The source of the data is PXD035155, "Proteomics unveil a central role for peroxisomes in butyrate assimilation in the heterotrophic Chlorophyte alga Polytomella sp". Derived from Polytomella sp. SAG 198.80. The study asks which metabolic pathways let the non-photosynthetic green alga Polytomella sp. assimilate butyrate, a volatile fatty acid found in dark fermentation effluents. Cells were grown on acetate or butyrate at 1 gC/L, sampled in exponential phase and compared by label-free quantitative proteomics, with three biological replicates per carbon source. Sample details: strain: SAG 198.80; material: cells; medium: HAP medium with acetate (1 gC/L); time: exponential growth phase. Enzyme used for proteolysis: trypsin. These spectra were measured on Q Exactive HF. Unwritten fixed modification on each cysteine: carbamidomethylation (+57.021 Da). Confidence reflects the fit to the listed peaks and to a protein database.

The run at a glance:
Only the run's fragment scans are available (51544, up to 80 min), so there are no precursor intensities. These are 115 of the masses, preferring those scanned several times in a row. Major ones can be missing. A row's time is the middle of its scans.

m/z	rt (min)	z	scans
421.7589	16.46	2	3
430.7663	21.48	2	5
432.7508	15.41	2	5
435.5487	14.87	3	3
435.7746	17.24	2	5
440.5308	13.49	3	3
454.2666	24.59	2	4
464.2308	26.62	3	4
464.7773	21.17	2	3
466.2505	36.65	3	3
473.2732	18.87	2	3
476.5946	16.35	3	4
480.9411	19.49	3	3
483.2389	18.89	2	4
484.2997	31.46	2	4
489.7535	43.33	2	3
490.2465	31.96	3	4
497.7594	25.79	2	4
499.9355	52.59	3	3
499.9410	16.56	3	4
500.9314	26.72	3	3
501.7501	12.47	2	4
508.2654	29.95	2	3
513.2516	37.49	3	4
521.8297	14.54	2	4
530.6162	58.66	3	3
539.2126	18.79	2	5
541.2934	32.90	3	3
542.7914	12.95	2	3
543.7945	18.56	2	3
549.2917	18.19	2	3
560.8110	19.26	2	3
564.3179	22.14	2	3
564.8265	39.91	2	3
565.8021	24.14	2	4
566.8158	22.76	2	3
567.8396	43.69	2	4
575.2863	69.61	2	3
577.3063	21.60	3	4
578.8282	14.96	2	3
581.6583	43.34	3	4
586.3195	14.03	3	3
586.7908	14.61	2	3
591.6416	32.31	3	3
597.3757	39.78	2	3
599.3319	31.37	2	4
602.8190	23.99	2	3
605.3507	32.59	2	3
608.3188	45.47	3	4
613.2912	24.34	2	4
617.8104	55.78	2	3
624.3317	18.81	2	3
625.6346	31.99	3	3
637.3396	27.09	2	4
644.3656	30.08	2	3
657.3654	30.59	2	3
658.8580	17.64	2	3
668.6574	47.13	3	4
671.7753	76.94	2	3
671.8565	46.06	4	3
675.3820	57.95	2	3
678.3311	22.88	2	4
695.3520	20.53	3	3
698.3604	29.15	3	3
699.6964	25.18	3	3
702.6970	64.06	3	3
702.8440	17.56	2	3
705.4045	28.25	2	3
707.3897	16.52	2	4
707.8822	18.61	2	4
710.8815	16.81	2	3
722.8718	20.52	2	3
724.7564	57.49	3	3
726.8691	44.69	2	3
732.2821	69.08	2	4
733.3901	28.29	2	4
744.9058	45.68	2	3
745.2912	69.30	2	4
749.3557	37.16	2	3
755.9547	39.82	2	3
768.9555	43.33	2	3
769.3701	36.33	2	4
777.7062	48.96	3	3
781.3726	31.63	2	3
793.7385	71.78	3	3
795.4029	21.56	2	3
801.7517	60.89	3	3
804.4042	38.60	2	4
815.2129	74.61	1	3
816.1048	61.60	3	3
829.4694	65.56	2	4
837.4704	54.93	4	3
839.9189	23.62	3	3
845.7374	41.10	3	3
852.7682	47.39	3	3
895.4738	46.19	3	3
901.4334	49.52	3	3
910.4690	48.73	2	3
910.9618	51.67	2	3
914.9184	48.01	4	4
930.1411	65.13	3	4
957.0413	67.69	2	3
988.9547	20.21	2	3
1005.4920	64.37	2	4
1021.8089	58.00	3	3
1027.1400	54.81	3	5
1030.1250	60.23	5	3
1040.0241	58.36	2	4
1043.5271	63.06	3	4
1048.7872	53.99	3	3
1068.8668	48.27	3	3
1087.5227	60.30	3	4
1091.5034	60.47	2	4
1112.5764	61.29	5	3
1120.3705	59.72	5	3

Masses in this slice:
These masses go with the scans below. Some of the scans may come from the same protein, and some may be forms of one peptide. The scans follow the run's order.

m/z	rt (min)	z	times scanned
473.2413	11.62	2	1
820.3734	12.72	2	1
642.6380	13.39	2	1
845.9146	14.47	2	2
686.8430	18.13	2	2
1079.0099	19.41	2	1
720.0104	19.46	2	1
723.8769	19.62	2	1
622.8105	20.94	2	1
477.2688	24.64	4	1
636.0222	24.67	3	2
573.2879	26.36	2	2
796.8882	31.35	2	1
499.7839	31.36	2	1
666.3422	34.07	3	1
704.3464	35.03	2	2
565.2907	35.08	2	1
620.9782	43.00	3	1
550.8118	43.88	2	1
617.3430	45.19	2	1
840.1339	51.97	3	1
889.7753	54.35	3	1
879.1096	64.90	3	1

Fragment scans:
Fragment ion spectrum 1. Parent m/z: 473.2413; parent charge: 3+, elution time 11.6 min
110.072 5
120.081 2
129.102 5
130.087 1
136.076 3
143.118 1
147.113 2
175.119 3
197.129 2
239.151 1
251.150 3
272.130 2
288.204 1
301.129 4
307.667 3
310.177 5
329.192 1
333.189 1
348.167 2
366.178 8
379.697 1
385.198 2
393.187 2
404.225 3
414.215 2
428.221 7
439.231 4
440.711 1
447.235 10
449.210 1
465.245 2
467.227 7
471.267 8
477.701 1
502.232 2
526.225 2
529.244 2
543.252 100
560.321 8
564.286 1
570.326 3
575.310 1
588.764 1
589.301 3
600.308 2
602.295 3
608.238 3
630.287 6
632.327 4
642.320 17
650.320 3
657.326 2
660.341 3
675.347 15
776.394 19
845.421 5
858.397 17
Fragment assignments: 147.11: y1 +K, 310.18: y2 +Y, 447.24: y3 +H, 560.32: y4 +L, 675.35: y5 +D, 776.39: y6 +T, 428.22: b4, 543.25: b5 +D, 272.13: b5++, 642.32: b6 +V, 858.40: b8 +TD, 129.10: y1-H2O, 130.09: y1-NH3, 379.70: y6-H2O++, 239.15: b2-NH3, 120.08: b2-NH3++, 526.23: b5-NH3, 251.15: LH internal, 301.13: HY internal, 366.18: DLH internal, 414.22: LHY internal, 467.23: TDLH internal, 529.24: DLHY internal, 110.07: immonium H, 136.08: immonium Y
Suggested sequence: VRGDDVTDLHYK
Probability: 99%
From: Proteasome subunit beta (PPAR00522_LOCUS21067, A0A7S0YSK3, Polytomella parva)

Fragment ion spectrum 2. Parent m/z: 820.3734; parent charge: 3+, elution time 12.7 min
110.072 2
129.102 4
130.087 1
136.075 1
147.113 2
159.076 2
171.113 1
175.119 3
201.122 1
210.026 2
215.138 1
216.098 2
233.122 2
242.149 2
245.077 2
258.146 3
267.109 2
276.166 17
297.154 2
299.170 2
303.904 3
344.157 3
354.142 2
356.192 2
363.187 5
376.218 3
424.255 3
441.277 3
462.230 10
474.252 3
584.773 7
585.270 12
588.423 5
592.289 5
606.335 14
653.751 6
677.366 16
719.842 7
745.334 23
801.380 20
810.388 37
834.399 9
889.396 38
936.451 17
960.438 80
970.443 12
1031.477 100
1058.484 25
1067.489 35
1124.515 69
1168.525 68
Fragment assignments: 147.11: y1 +K, 363.19: y3 +SE, 592.29: y5 +TQ, 970.44: y8 +SYQ, 1067.49: y9 +P, 1124.52: y10 +G, 719.84: y13++ +GEK, 159.08: b2 +TG, 216.10: b3 +G, 344.16: b4 +Q, 129.10: y1-H2O, 130.09: y1-NH3, 258.15: y2-H2O, 136.08: immonium Y
Suggested sequence: TGGQDEGFVEGEKGPSYQTQSEK selected as M+1
Probability: 90%
From: Uncharacterized protein (PPAR00522_LOCUS3488, A0A7S0UMW1, Polytomella parva)

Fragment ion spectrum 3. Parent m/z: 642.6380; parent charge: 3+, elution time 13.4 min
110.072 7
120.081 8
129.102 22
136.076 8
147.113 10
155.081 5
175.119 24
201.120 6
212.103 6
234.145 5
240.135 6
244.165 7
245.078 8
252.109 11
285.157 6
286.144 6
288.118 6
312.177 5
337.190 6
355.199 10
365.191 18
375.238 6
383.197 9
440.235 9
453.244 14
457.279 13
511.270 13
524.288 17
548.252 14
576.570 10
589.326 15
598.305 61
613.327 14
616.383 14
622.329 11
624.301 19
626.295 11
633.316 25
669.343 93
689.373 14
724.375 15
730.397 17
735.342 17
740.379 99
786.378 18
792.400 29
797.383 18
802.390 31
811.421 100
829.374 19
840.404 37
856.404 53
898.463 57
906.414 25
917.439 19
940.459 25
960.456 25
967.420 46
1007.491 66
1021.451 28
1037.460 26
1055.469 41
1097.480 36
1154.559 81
Fragment assignments: 175.12: y1 +R, 312.18: y2 +H, 440.24: y4 +AG, 511.27: y5 +A, 598.31: y6 +S, 669.34: y7 +A, 740.38: y8 +A, 811.42: y9 +A, 940.46: y10 +E, 613.33: b7, 1037.46: y11-H2O, 383.20: b4-NH3, 453.24: b5-H2O, 524.29: b6-H2O, 1097.48: b11-H2O, 245.08: ED internal, 110.07: immonium H
Suggested sequence: QATVAAAEEDEAAASAAGHR
Probability: 99%
From: Uncharacterized protein (PPAR00522_LOCUS3488, A0A7S0UMW1, Polytomella parva)

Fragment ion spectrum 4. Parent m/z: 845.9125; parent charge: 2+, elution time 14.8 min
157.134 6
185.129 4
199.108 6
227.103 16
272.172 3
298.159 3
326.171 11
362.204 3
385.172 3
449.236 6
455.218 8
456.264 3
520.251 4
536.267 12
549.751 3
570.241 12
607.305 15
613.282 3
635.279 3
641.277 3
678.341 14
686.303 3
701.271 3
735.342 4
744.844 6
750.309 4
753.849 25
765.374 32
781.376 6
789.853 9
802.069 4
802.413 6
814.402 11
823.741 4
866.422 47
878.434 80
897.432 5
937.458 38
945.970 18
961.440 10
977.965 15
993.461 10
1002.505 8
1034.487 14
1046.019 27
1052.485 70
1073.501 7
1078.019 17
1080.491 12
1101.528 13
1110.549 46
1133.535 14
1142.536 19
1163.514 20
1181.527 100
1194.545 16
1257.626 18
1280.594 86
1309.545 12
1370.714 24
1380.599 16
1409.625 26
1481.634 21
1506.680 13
Fragment assignments: 362.20: y4, 449.24: y5 +S, 536.27: y6 +S, 607.31: y7 +A, 678.34: y8 +A, 765.37: y9 +S, 866.42: y10 +T, 937.46: y11 +A, 1052.49: y12 +D, 1181.53: y13 +E, 1280.59: y14 +V, 1409.63: y15 +E, 1506.68: y16 +P, 753.85: y16++, 185.13: b2 +LA, 1163.51: y13-H2O, 744.84: y16-H2O++, 157.13: a2, 199.11: PE-CO internal, 227.10: PE internal, 326.17: PEV internal, 570.24: PEVED internal, 641.28: PEVEDA internal
Suggested sequence: LAPEVEDATSAASSSGAK
Probability: 99%
From: THUMP domain-containing protein (PPAR00522_LOCUS15316, A0A7S0YPJ8, Polytomella parva)

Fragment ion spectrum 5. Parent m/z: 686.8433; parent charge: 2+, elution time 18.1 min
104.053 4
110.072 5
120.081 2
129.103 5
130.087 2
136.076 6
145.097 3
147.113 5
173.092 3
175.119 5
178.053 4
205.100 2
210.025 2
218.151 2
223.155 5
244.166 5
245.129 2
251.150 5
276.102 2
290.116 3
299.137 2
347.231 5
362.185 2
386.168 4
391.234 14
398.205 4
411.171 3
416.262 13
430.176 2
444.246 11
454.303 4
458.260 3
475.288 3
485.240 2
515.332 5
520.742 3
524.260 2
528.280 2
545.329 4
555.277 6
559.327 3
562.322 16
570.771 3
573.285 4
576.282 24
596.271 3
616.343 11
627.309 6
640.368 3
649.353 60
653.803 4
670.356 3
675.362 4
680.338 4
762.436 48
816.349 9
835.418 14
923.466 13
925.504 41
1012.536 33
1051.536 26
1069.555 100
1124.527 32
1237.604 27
Fragment assignments: 147.11: y1 +K, 347.23: y3 +TV, 475.29: y4 +Q, 562.32: y5 +S, 649.35: y6 +S, 762.44: y7 +I, 925.50: y8 +Y, 1012.54: y9 +S, 1069.56: y10 +G, 173.09: b2 +AT, 129.10: y1-H2O, 130.09: y1-NH3, 458.26: y4-NH3, 1051.54: y10-H2O, 430.18: b5-H2O, 145.10: a2, 276.10: MGS internal, 290.12: TMG internal, 104.05: immonium M, 136.08: immonium Y
Suggested sequence: ATMGSYISSQTVK
Probability: 99%
From: Proteasome subunit beta (PPAR00522_LOCUS21067, A0A7S0YSK3, Polytomella parva)
Probable second peptide in the scan: HLEDTYGPAPFK, charge 2, m/z 687.84; its peaks: 251.15: b2, 391.23: y3, 559.33: y5, 596.27: b5, 616.34: y6, 816.35: b7, 1124.53: y10

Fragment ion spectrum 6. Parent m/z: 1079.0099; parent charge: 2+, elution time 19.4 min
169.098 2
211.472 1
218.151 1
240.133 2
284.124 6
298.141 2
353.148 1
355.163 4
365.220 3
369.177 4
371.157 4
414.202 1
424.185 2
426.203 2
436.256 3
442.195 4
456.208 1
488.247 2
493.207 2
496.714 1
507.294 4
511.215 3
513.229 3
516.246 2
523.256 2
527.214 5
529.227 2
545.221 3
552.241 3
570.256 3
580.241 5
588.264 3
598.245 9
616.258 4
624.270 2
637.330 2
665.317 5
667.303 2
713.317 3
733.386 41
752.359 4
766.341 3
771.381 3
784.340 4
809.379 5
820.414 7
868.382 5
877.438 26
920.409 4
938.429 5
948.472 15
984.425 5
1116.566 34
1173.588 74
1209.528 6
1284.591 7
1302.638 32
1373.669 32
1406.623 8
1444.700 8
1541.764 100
Fragment assignments: 218.15: y2 +AK, 365.22: y3 +F, 436.26: y4 +A, 507.29: y5 +A, 733.39: y7 +PE, 820.41: y8 +S, 877.44: y9 +G, 948.47: y10 +A, 1116.57: y12 +PA, 1173.59: y13 +G, 1302.64: y14 +E, 1373.67: y15 +A, 1444.70: y16 +A, 1541.76: y17 +P, 771.38: y17++, 169.10: b2 +AP, 240.13: b3 +A, 355.16: b4 +D, 442.20: b5 +S, 529.23: b6 +S, 616.26: b7 +S, 713.32: b8 +P, 784.34: b9 +A, 984.43: b11 +AE, 1209.53: b14 +GPA, 424.19: b5-H2O, 511.22: b6-H2O, 598.25: b7-H2O, 766.34: b9-H2O, 1406.62: b17-H2O, 588.26: a7, 284.12: PAD internal, 298.14: PEA internal, 369.18: PAAE internal, 371.16: PADS internal, 516.25: PEAAF internal, 545.22: PADSSS internal
Suggested sequence: APADSSSPAAEGPAAGSPEAAFAK
Probability: 99%
From: tRNA-binding domain-containing protein (PPAR00522_LOCUS13356, A0A7S0YII0, Polytomella parva)

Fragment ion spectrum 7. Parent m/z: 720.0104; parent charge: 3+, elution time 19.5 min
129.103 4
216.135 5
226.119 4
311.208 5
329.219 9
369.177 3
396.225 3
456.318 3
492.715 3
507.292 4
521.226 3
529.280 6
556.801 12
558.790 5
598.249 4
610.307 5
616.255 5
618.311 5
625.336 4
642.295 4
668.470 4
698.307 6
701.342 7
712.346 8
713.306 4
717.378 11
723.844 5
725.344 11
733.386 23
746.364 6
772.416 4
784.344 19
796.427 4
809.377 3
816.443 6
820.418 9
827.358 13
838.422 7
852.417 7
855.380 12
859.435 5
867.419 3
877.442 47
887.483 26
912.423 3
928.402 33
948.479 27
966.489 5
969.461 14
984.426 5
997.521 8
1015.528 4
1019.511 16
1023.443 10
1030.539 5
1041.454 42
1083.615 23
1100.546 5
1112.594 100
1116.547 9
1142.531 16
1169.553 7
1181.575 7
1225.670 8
Fragment assignments: 507.29: y5, 733.39: y7 +PE, 820.42: y8 +S, 877.44: y9 +G, 948.48: y10 +A, 1019.51: y11 +A, 558.79: y12++ +P, 616.26: b7, 713.31: b8 +P, 784.34: b9 +A, 855.38: b10 +A, 984.43: b11 +E, 1041.45: b12 +G, 129.10: y1-H2O, 859.44: y9-H2O, 598.25: b7-H2O, 1023.44: b12-H2O, 226.12: GPA internal, 369.18: PAAE internal
Suggested sequence: APADSSSPAAEGPAAGSPEAAFAK selected as M+1
Probability: 95%
From: tRNA-binding domain-containing protein (PPAR00522_LOCUS13356, A0A7S0YII0, Polytomella parva)

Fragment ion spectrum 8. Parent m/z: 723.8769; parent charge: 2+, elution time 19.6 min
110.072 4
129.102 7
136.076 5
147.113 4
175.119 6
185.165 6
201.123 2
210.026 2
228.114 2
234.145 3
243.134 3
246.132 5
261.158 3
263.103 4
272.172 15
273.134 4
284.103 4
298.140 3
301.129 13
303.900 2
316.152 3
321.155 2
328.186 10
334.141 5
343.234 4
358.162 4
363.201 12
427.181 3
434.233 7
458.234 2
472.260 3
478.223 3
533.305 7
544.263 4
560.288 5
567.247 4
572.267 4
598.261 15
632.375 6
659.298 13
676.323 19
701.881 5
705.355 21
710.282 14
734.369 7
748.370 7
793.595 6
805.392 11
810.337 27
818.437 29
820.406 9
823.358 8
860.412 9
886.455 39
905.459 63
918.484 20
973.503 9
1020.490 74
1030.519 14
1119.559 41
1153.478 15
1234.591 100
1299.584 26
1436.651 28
Fragment assignments: 175.12: y1 +R, 363.20: y3 +ST, 434.23: y4 +A, 533.31: y5 +V, 632.38: y6 +V, 818.44: y8 +GE, 905.46: y9 +S, 1020.49: y10 +D, 1119.56: y11 +V, 560.29: y11++, 1234.59: y12 +D, 328.19: b3 +LVD, 185.17: a2
Suggested sequence: LVDVDSGEVVASTR
Probability: 99%
From: Uncharacterized protein (PPAR00522_LOCUS8451, A0A7S0YEL1, Polytomella parva)

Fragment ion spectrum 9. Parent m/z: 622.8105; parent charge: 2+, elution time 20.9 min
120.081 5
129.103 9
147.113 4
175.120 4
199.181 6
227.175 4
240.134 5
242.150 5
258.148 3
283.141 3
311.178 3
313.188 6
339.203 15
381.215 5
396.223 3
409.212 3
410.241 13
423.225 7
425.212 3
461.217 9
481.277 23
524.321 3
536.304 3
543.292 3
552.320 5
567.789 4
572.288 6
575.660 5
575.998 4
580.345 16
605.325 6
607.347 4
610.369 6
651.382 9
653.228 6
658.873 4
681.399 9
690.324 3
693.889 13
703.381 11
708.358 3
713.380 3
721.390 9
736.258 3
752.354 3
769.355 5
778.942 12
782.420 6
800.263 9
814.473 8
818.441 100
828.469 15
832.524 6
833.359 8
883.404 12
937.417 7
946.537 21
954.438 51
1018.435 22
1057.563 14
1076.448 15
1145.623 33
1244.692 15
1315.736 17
Fragment assignments: 175.12: y1 +R, 425.21: y3 +SY, 572.29: y4 +F, 833.36: y6 +NM[Oxidation], 1018.44: y8 +AN, 227.18: b2 +LL, 883.40: y7-CH4SO, 954.44: y8-CH4SO, 199.18: a2, 120.08: immonium F
Suggested sequence: LLANNM[Oxidation]FSYR
Probability: 90%
From: Proteasome subunit beta (PPAR00522_LOCUS21067, A0A7S0YSK3, Polytomella parva)

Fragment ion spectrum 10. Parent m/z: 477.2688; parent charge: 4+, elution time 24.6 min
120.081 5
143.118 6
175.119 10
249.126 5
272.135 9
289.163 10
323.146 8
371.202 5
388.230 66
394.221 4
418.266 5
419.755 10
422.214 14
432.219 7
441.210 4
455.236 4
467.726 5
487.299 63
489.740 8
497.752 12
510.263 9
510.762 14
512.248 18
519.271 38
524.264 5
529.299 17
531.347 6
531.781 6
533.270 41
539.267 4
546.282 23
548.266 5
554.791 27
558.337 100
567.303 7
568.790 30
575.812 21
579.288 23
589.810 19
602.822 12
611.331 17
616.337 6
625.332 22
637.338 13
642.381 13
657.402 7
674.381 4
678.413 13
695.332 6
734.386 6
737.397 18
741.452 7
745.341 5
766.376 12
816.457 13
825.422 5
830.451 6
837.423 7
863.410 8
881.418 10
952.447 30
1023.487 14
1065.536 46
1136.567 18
Fragment assignments: 175.12: y1 +R, 289.16: y2 +N, 388.23: y3 +V, 487.30: y4 +V, 558.34: y5 +A, 657.40: y6 +V, 323.15: b4, 422.21: b5 +V, 637.34: b7 +SK, 766.38: b8 +E, 881.42: b9 +D, 441.21: b9++, 952.45: b10 +A, 1065.54: b11 +L, 533.27: b11++, 589.81: b12++ +L, 625.33: b13++ +A, 272.14: y2-NH3, 371.20: y3-NH3, 863.41: b9-H2O, 467.73: b10-H2O++, 524.26: b11-H2O++, 394.22: a5
Suggested sequence: AGGHVSKEDALLAVAVVNR
Probability: 99%
From: Alpha-glucan water dikinase phosphohistidine-like domain-containing protein (PPAR00522_LOCUS11336, A0A7S0UXT4, Polytomella parva)

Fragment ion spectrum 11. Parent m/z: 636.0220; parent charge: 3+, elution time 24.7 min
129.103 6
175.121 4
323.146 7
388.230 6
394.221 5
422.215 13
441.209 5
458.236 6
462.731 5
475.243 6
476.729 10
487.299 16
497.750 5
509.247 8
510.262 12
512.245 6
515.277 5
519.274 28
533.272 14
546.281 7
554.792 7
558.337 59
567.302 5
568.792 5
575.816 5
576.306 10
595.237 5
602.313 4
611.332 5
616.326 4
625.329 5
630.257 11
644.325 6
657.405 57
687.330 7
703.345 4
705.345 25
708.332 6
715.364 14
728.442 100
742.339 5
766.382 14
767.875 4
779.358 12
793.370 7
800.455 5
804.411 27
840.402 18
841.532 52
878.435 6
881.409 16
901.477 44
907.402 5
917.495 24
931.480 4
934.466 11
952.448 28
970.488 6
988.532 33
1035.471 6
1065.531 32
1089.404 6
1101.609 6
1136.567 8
The same neutral mass as scan 10, at another charge and at about the same time. Recurring here: scan 10's b11, b11++, b13++, y1, y3, y4, y5 and y6.
Fragment assignments: 175.12: y1 +R, 388.23: y3 +VN, 487.30: y4 +V, 558.34: y5 +A, 657.41: y6 +V, 728.44: y7 +A, 841.53: y8 +L, 323.15: b4, 422.22: b5 +V, 509.25: b6 +S, 766.38: b8 +KE, 881.41: b9 +D, 441.21: b9++, 952.45: b10 +A, 476.73: b10++, 1065.53: b11 +L, 533.27: b11++, 625.33: b13++ +LA, 616.33: b13-H2O++, 394.22: a5
Suggested sequence: AGGHVSKEDALLAVAVVNR
Probability: 99%
From: Alpha-glucan water dikinase phosphohistidine-like domain-containing protein (PPAR00522_LOCUS11336, A0A7S0UXT4, Polytomella parva)

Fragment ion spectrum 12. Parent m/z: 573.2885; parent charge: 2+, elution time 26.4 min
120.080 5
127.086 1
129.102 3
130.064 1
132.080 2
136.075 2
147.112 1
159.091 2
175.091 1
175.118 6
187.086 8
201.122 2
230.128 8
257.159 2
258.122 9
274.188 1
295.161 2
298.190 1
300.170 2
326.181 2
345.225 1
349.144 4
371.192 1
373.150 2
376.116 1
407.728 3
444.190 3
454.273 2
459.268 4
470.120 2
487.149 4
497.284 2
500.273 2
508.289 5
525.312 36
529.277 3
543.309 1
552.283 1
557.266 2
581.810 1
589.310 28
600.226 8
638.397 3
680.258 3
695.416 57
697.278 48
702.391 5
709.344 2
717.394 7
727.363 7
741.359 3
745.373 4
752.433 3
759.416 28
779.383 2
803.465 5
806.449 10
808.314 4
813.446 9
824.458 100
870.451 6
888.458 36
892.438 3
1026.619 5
Fragment assignments: 175.12: y1 +R, 274.19: y2 +V, 345.23: y3 +A, 589.31: y5 +PM[Oxidation], 295.16: y5++, 702.39: y6 +L, 759.42: y7 +G, 888.46: y8 +E, 258.12: b2 +AW, 444.19: b4 +EG, 557.27: b5 +L, 257.16: y2-NH3, 525.31: y5-CH4SO, 638.40: y6-CH4SO, 695.42: y7-CH4SO, 824.46: y8-CH4SO, 870.45: y8-H2O, 230.13: a2, 529.28: a5, 373.15: WEG internal, 159.09: immonium W
Suggested sequence: AWEGLPM[Oxidation]AVR
Probability: 99%
From: Alpha-glucan water dikinase phosphohistidine-like domain-containing protein (PPAR00522_LOCUS11336, A0A7S0UXT4, Polytomella parva)

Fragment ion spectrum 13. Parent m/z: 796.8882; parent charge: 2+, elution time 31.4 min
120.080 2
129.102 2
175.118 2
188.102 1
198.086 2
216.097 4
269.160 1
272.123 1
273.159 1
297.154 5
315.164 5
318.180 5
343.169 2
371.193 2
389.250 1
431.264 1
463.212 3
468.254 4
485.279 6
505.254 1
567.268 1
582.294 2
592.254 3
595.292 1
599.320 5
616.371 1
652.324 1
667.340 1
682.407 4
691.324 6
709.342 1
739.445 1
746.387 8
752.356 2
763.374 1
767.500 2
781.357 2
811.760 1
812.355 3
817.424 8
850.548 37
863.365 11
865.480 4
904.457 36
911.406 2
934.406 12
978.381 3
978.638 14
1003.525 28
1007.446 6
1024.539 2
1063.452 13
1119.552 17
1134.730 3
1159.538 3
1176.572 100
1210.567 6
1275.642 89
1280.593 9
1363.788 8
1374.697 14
Fragment assignments: 463.21: y4, 592.25: y5 +E, 691.32: y6 +V, 863.37: y8 +GD, 934.41: y9 +A, 1063.45: y10 +E, 318.18: b3 +VAF, 129.10: y1-H2O, 120.08: immonium F
Suggested sequence: VAFVLEAGDVENSDK
Probability: 90%
From: tRNA-binding domain-containing protein (PPAR00522_LOCUS13356, A0A7S0YII0, Polytomella parva)

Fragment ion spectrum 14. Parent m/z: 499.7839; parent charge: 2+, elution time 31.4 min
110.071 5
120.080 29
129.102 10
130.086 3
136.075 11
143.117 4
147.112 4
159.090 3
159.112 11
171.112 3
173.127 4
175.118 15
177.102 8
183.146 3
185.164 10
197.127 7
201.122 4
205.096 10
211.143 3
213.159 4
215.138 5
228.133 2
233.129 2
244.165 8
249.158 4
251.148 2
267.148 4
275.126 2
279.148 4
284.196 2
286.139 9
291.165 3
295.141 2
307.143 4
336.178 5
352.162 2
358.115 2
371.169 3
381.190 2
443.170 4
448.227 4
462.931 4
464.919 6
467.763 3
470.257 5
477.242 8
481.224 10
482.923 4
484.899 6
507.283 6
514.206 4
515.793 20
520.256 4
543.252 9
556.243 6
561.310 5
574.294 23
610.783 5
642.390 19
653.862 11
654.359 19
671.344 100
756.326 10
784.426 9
Fragment assignments: 147.11: y1 +K, 291.17: y3 +SG, 477.24: y4 +W, 574.29: y5 +P, 671.34: y6 +P, 336.18: y6++, 784.43: y7 +I, 215.14: b2 +IT, 129.10: y1-H2O, 130.09: y1-NH3, 197.13: b2-H2O, 371.17: PWS internal, 381.19: PPW internal, 159.09: immonium W
Suggested sequence: ITIPPWSGK
Probability: 99%
From: Alpha-glucan water dikinase phosphohistidine-like domain-containing protein (PPAR00522_LOCUS11336, A0A7S0UXT4, Polytomella parva)

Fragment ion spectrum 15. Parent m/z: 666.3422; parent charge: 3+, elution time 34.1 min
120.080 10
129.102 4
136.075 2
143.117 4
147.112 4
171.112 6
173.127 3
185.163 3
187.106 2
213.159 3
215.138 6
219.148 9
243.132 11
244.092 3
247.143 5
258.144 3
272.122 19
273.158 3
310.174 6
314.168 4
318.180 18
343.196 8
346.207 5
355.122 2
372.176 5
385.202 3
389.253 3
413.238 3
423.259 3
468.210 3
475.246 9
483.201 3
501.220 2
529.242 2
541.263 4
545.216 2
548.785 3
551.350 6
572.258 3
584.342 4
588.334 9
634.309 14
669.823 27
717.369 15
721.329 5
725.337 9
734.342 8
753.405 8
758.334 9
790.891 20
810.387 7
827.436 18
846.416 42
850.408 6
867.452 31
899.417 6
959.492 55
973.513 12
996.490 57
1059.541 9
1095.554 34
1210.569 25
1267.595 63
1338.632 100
Compared with scan 13, the neutral mass is about 404.24 Da heavier. The peaks in common include that scan's b3. Shifted by that mass: scan 13's y4 to 867.45 (y7 here), y5 to 996.49 (y8 here), y6 to 1095.55 (y9 here), y8 to 1267.60 (y11 here), y9 to 1338.63 (y12 here).
Fragment assignments: 147.11: y1 +K, 310.17: y2 +Y, 423.26: y3 +L, 551.35: y4 +K, 753.41: y6 +SD, 867.45: y7 +N, 996.49: y8 +E, 1095.55: y9 +V, 1210.57: y10 +D, 1267.60: y11 +G, 634.31: y11++, 1338.63: y12 +A, 669.82: y12++, 734.34: y13++ +E, 790.89: y14++ +L, 171.11: b2 +VA, 318.18: b3 +F, 129.10: y1-H2O, 850.41: y7-NH3, 725.34: y13-H2O++, 143.12: a2, 185.16: VL-CO internal, 213.16: VL internal, 215.14: LE-CO internal, 219.15: FV-CO internal, 243.13: LE internal, 244.09: EN internal, 247.14: FV internal, 272.12: GDV internal, 314.17: LEA internal, 413.24: VLEA internal, 120.08: immonium F, 136.08: immonium Y
Suggested sequence: VAFVLEAGDVENSDKLYK
Probability: 99%
From: tRNA-binding domain-containing protein (PPAR00522_LOCUS13356, A0A7S0YII0, Polytomella parva)

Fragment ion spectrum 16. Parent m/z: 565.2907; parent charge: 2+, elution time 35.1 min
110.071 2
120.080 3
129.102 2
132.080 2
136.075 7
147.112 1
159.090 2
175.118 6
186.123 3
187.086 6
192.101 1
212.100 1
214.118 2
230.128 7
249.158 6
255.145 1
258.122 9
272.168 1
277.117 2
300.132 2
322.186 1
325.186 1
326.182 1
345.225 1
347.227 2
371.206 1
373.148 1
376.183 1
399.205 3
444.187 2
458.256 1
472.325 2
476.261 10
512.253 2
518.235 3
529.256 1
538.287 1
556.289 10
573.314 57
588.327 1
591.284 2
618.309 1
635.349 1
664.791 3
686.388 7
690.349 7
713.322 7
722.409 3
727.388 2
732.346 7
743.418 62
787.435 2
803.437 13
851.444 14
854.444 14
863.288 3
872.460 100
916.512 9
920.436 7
Compared with scan 12, this peptide measures about 16.00 Da lighter. The peaks in common include scan 12's b2, b4, y1 and y3. Shifted by that mass: that scan's y5 to 573.31, y7 to 743.42, y8 to 872.46.
Fragment assignments: 175.12: y1 +R, 345.23: y3 +AV, 476.26: y4 +M, 573.31: y5 +P, 743.42: y7 +GL, 872.46: y8 +E, 258.12: b2 +AW, 444.19: b4 +EG, 854.44: y8-H2O, 230.13: a2, 556.29: parent-H2O++, 373.15: WEG internal, 399.21: GLPM internal, 159.09: immonium W
Suggested sequence: AWEGLPMAVR
Probability: 99%
From: Alpha-glucan water dikinase phosphohistidine-like domain-containing protein (PPAR00522_LOCUS11336, A0A7S0UXT4, Polytomella parva)

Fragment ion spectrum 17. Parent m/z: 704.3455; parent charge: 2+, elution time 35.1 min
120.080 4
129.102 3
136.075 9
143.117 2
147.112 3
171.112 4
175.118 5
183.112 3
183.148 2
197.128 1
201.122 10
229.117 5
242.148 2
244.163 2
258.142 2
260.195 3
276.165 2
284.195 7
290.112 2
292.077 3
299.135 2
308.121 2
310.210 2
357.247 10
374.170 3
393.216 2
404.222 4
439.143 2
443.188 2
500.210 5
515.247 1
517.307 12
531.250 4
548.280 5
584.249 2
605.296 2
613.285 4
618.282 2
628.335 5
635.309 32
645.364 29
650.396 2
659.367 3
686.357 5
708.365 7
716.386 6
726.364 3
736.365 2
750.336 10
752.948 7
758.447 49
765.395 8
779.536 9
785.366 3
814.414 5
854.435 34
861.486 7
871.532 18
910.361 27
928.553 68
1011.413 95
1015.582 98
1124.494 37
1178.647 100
Fragment assignments: 175.12: y1 +R, 548.28: y4 +PFE, 635.31: y5 +S, 750.34: y6 +D, 910.36: y7 +C, 1011.41: y8 +T, 1124.49: y9 +I, 171.11: b2 +GI, 284.20: b3 +L, 531.25: y4-NH3, 618.28: y5-NH3, 143.12: a2, 374.17: PFE internal, 120.08: immonium F
Suggested sequence: GILITCDSPFER
Probability: 99%
From: THUMP domain-containing protein (PPAR00522_LOCUS15316, A0A7S0YPJ8, Polytomella parva)

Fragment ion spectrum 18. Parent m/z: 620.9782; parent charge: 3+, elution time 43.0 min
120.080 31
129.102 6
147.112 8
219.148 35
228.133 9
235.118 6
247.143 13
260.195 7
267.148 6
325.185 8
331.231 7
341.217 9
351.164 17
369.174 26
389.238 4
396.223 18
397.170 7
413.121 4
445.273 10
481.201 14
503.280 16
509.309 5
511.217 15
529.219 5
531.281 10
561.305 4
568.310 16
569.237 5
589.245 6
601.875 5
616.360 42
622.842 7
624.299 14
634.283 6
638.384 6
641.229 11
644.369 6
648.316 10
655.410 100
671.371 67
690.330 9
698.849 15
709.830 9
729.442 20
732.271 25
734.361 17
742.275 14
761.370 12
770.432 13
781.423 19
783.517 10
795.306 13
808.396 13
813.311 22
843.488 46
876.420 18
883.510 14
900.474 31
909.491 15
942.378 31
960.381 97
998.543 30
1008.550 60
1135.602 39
Fragment assignments: 147.11: y1 +K, 260.20: y2 +I, 331.23: y3 +A, 445.27: y4 +N, 655.41: y6 +PL, 770.43: y7 +D, 883.51: y8 +L, 998.54: y9 +D, 1135.60: y10 +H, 568.31: y10++, 648.32: y11++ +C, 698.85: y12++ +T, 734.36: y13++ +A, 247.14: b2 +VF, 129.10: y1-H2O, 638.38: y6-NH3, 690.33: y12-NH3++, 960.38: b8-H2O, 219.15: a2, 325.19: PLN internal, 396.22: PLNA internal, 413.12: CHD internal, 481.20: HDLD internal, 120.08: immonium F
Suggested sequence: VFFATCHDLDPLNAIK
Probability: 99%
From: Alpha-glucan water dikinase phosphohistidine-like domain-containing protein (PPAR00522_LOCUS11336, A0A7S0UXT4, Polytomella parva)

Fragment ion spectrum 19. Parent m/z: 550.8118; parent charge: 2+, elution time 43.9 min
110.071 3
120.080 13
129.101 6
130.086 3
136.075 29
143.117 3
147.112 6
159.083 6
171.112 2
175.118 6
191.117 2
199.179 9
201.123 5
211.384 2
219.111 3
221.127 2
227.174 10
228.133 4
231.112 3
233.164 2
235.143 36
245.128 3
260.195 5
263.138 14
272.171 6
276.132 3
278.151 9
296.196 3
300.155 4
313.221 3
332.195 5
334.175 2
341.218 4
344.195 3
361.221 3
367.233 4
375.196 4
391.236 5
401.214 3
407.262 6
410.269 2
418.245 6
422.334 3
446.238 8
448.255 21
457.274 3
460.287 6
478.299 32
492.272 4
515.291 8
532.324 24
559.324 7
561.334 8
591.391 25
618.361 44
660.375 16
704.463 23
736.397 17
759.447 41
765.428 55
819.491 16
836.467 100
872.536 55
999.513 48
Fragment assignments: 147.11: y1 +K, 278.15: y2 +M, 391.24: y3 +L, 448.26: y4 +G, 561.33: y5 +L, 618.36: y6 +G, 765.43: y7 +F, 836.47: y8 +A, 999.51: y9 +Y, 263.14: b2 +VY, 334.18: b3 +A, 129.10: y1-H2O, 130.09: y1-NH3, 245.13: b2-H2O, 235.14: a2, 143.12: GL-CO internal, 171.11: GL internal, 191.12: AF-CO internal, 219.11: AF internal, 228.13: GLG internal, 276.13: AFG internal, 341.22: GLGL internal, 120.08: immonium F, 136.08: immonium Y
Suggested sequence: VYAFGLGLMK selected as M+2
Probability: 99%
From: Phosphoenolpyruvate carboxylase (PPAR00522_LOCUS12890, A0A7S0V0R6, Polytomella parva)

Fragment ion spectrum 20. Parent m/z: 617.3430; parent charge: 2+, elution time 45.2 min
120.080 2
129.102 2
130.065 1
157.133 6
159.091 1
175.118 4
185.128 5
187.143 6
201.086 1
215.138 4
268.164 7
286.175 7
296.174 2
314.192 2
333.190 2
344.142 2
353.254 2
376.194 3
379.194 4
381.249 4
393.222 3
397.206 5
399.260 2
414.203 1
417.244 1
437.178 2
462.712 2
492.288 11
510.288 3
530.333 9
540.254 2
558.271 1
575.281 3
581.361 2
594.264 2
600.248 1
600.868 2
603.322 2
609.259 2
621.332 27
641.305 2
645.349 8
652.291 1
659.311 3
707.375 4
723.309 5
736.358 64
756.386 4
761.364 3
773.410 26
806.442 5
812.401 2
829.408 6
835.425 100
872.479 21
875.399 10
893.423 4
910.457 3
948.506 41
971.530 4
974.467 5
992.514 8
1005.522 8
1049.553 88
Fragment assignments: 175.12: y1 +R, 393.22: y3 +FA, 492.29: y4 +V, 621.33: y5 +E, 736.36: y6 +D, 835.43: y7 +V, 948.51: y8 +L, 1049.55: y9 +T, 185.13: b2 +AI, 286.18: b3 +T, 399.26: b4 +L, 376.19: y3-NH3, 603.32: y5-H2O, 268.16: b3-H2O, 381.25: b4-H2O, 157.13: a2, 187.14: IT-CO internal, 215.14: IT internal, 344.14: VDE internal, 120.08: immonium F
Suggested sequence: AITLVDEVFAR
Probability: 99%
From: tRNA-binding domain-containing protein (PPAR00522_LOCUS13356, A0A7S0YII0, Polytomella parva)

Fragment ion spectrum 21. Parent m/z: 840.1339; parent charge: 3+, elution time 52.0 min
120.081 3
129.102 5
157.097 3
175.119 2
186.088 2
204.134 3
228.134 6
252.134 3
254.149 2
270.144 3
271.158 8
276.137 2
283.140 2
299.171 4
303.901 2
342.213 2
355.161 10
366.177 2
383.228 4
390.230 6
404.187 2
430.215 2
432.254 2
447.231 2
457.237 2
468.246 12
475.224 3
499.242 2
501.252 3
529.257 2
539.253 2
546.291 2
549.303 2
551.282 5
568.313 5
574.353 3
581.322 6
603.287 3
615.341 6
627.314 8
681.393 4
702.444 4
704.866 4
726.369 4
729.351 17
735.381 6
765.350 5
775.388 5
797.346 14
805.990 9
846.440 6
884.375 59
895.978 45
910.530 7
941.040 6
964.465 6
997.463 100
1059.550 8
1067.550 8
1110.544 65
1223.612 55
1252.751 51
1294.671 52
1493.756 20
Fragment assignments: 204.13: y2 +GK, 390.23: y4 +SV, 574.35: y6 +AL, 1252.75: y12, 157.10: b2 +GV, 228.13: b3 +A, 299.17: b4 +A, 129.10: a2, 120.08: immonium F
Suggested sequence: GVAAAGFGAAAFM[Oxidation]KPLLQNLALSVGK
Probability: 90%
From: Alpha-glucan water dikinase phosphohistidine-like domain-containing protein (PPAR00522_LOCUS11336, A0A7S0UXT4, Polytomella parva)
Probable second peptide in the scan: ANPTALLLSSCMMLR, charge 2, m/z 839.43; its peaks: 175.12: y1, 186.09: b2, 283.14: b3, 681.39: b7, 797.35: y6, 884.38: y7, 997.46: y8, 1110.54: y9, 1294.67: y11

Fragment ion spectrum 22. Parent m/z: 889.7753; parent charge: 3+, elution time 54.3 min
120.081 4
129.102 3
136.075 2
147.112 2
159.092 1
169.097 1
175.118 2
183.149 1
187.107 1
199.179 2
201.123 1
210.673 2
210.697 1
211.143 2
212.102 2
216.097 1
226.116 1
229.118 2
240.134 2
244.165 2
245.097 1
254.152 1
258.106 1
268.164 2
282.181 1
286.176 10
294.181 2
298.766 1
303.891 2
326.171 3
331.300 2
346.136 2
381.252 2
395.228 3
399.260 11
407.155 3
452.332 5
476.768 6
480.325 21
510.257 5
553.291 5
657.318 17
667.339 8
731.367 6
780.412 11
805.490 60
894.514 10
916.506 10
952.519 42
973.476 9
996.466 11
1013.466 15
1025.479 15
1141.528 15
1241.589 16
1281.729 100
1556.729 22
Fragment assignments: 147.11: y1 +K, 294.18: y2 +F, 395.23: y3 +T, 510.26: y4 +D, 657.32: y5 +F, 1241.59: y10, 480.33: b4, 805.49: b7 +PLD, 952.52: b8 +M[Oxidation], 476.77: b8++, 129.10: y1-H2O, 996.47: y8-NH3, 175.12: b3-H2O++, 452.33: a4, 326.17: PLD internal, 120.08: immonium F
Suggested sequence: RPLIPLDM[Oxidation]PM[Oxidation]TEEVQEVFDTFK
Probability: 90%
From: Phosphoenolpyruvate carboxylase (PPAR00522_LOCUS12890, A0A7S0V0R6, Polytomella parva)

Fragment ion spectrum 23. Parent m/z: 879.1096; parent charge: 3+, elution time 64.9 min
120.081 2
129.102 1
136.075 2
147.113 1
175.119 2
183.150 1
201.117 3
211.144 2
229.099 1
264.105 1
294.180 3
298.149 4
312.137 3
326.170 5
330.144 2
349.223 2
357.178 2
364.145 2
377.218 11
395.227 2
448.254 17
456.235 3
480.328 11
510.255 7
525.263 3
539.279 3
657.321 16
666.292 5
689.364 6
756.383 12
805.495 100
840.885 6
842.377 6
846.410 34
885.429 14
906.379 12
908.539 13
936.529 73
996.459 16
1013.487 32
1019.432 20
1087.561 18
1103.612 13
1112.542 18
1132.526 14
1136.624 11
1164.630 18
Compared with scan 22, this peptide measures about 32.00 Da lighter. Recurring here: scan 22's b4, b7, y1, y2, y3, y4 and y5.
Fragment assignments: 147.11: y1 +K, 294.18: y2 +F, 395.23: y3 +T, 510.26: y4 +D, 657.32: y5 +F, 756.38: y6 +V, 885.43: y7 +E, 1013.49: y8 +Q, 1112.54: y9 +V, 480.33: b4, 805.50: b7 +PLD, 936.53: b8 +M, 1164.63: b10 +PM, 129.10: y1-H2O, 377.22: y3-H2O, 996.46: y8-NH3, 175.12: b3-H2O++, 908.54: a8, 1136.62: a10, 183.15: PL-CO internal, 211.14: PL internal, 229.10: MP internal, 312.14: PMT-H2O internal, 326.17: PLD internal, 330.14: PMT internal, 357.18: EVQ internal, 120.08: immonium F
Suggested sequence: RPLIPLDMPMTEEVQEVFDTFK
Probability: 99%
From: Phosphoenolpyruvate carboxylase (PPAR00522_LOCUS12890, A0A7S0V0R6, Polytomella parva)

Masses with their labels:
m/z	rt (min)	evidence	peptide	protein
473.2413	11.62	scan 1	VRGDDVTDLHYK	Proteasome subunit beta (A0A7S0YSK3)
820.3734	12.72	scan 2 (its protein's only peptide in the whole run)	TGGQDEGFVEGEKGPSYQTQSEK selected as M+1	Uncharacterized protein (A0A7S0UMW1) (rests on one peptide)
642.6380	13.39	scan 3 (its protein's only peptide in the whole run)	QATVAAAEEDEAAASAAGHR	Uncharacterized protein (A0A7S0UMW1) (rests on one peptide)
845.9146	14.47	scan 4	LAPEVEDATSAASSSGAK	THUMP domain-containing protein (A0A7S0YPJ8)
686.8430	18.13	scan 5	ATMGSYISSQTVK	Proteasome subunit beta (A0A7S0YSK3)
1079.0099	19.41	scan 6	APADSSSPAAEGPAAGSPEAAFAK	tRNA-binding domain-containing protein (A0A7S0YII0)
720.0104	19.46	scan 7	APADSSSPAAEGPAAGSPEAAFAK selected as M+1	tRNA-binding domain-containing protein (A0A7S0YII0)
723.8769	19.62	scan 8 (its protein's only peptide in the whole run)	LVDVDSGEVVASTR	Uncharacterized protein (A0A7S0YEL1) (rests on one peptide)
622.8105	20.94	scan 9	LLANNM[Oxidation]FSYR	Proteasome subunit beta (A0A7S0YSK3)
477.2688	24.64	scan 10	AGGHVSKEDALLAVAVVNR	Alpha-glucan water dikinase phosphohistidine-like domain-containing protein (A0A7S0UXT4)
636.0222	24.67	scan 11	AGGHVSKEDALLAVAVVNR	Alpha-glucan water dikinase phosphohistidine-like domain-containing protein (A0A7S0UXT4)
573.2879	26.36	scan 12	AWEGLPM[Oxidation]AVR	Alpha-glucan water dikinase phosphohistidine-like domain-containing protein (A0A7S0UXT4)
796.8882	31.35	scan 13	VAFVLEAGDVENSDK	tRNA-binding domain-containing protein (A0A7S0YII0)
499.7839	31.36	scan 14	ITIPPWSGK	Alpha-glucan water dikinase phosphohistidine-like domain-containing protein (A0A7S0UXT4)
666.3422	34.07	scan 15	VAFVLEAGDVENSDKLYK	tRNA-binding domain-containing protein (A0A7S0YII0)
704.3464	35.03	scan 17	GILITCDSPFER	THUMP domain-containing protein (A0A7S0YPJ8)
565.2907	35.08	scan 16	AWEGLPMAVR	Alpha-glucan water dikinase phosphohistidine-like domain-containing protein (A0A7S0UXT4)
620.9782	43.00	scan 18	VFFATCHDLDPLNAIK	Alpha-glucan water dikinase phosphohistidine-like domain-containing protein (A0A7S0UXT4)
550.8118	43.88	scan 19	VYAFGLGLMK selected as M+2	Phosphoenolpyruvate carboxylase (A0A7S0V0R6)
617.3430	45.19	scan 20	AITLVDEVFAR	tRNA-binding domain-containing protein (A0A7S0YII0)
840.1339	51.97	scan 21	GVAAAGFGAAAFM[Oxidation]KPLLQNLALSVGK	Alpha-glucan water dikinase phosphohistidine-like domain-containing protein (A0A7S0UXT4)
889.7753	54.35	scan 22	RPLIPLDM[Oxidation]PM[Oxidation]TEEVQEVFDTFK	Phosphoenolpyruvate carboxylase (A0A7S0V0R6)
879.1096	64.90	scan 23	RPLIPLDMPMTEEVQEVFDTFK	Phosphoenolpyruvate carboxylase (A0A7S0V0R6)

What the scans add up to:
- Scans 1, 5 and 9: 3 peptides of Proteasome subunit beta (PPAR00522_LOCUS21067, A0A7S0YSK3, Polytomella parva). These scans cover residues 79-91, 141-150 and 246-257 of its 272 residues.
- Scans 2 and 3: 2 peptides of Uncharacterized protein (PPAR00522_LOCUS3488, A0A7S0UMW1, Polytomella parva). These scans cover residues 218-240 and 252-271 of its 322 residues.
- Scans 4 and 17: 2 peptides of THUMP domain-containing protein (PPAR00522_LOCUS15316, A0A7S0YPJ8, Polytomella parva). These scans cover residues 52-63 and 80-97 of its 238 residues.
- Scans 6, 7, 13, 15 and 20: 4 peptides of tRNA-binding domain-containing protein (PPAR00522_LOCUS13356, A0A7S0YII0, Polytomella parva). These scans cover residues 10-20, 77-100 and 105-122 of its 265 residues.
- Scans 10, 11, 12, 14, 16, 18 and 21: 5 peptides of Alpha-glucan water dikinase phosphohistidine-like domain-containing protein (PPAR00522_LOCUS11336, A0A7S0UXT4, Polytomella parva). These scans cover residues 5-30, 40-68, 209-224 and 294-302 of its 396 residues.
- Scans 19, 22 and 23: 2 peptides of Phosphoenolpyruvate carboxylase (PPAR00522_LOCUS12890, A0A7S0V0R6, Polytomella parva). These scans cover residues 135-144 and 190-211 of its 265 residues.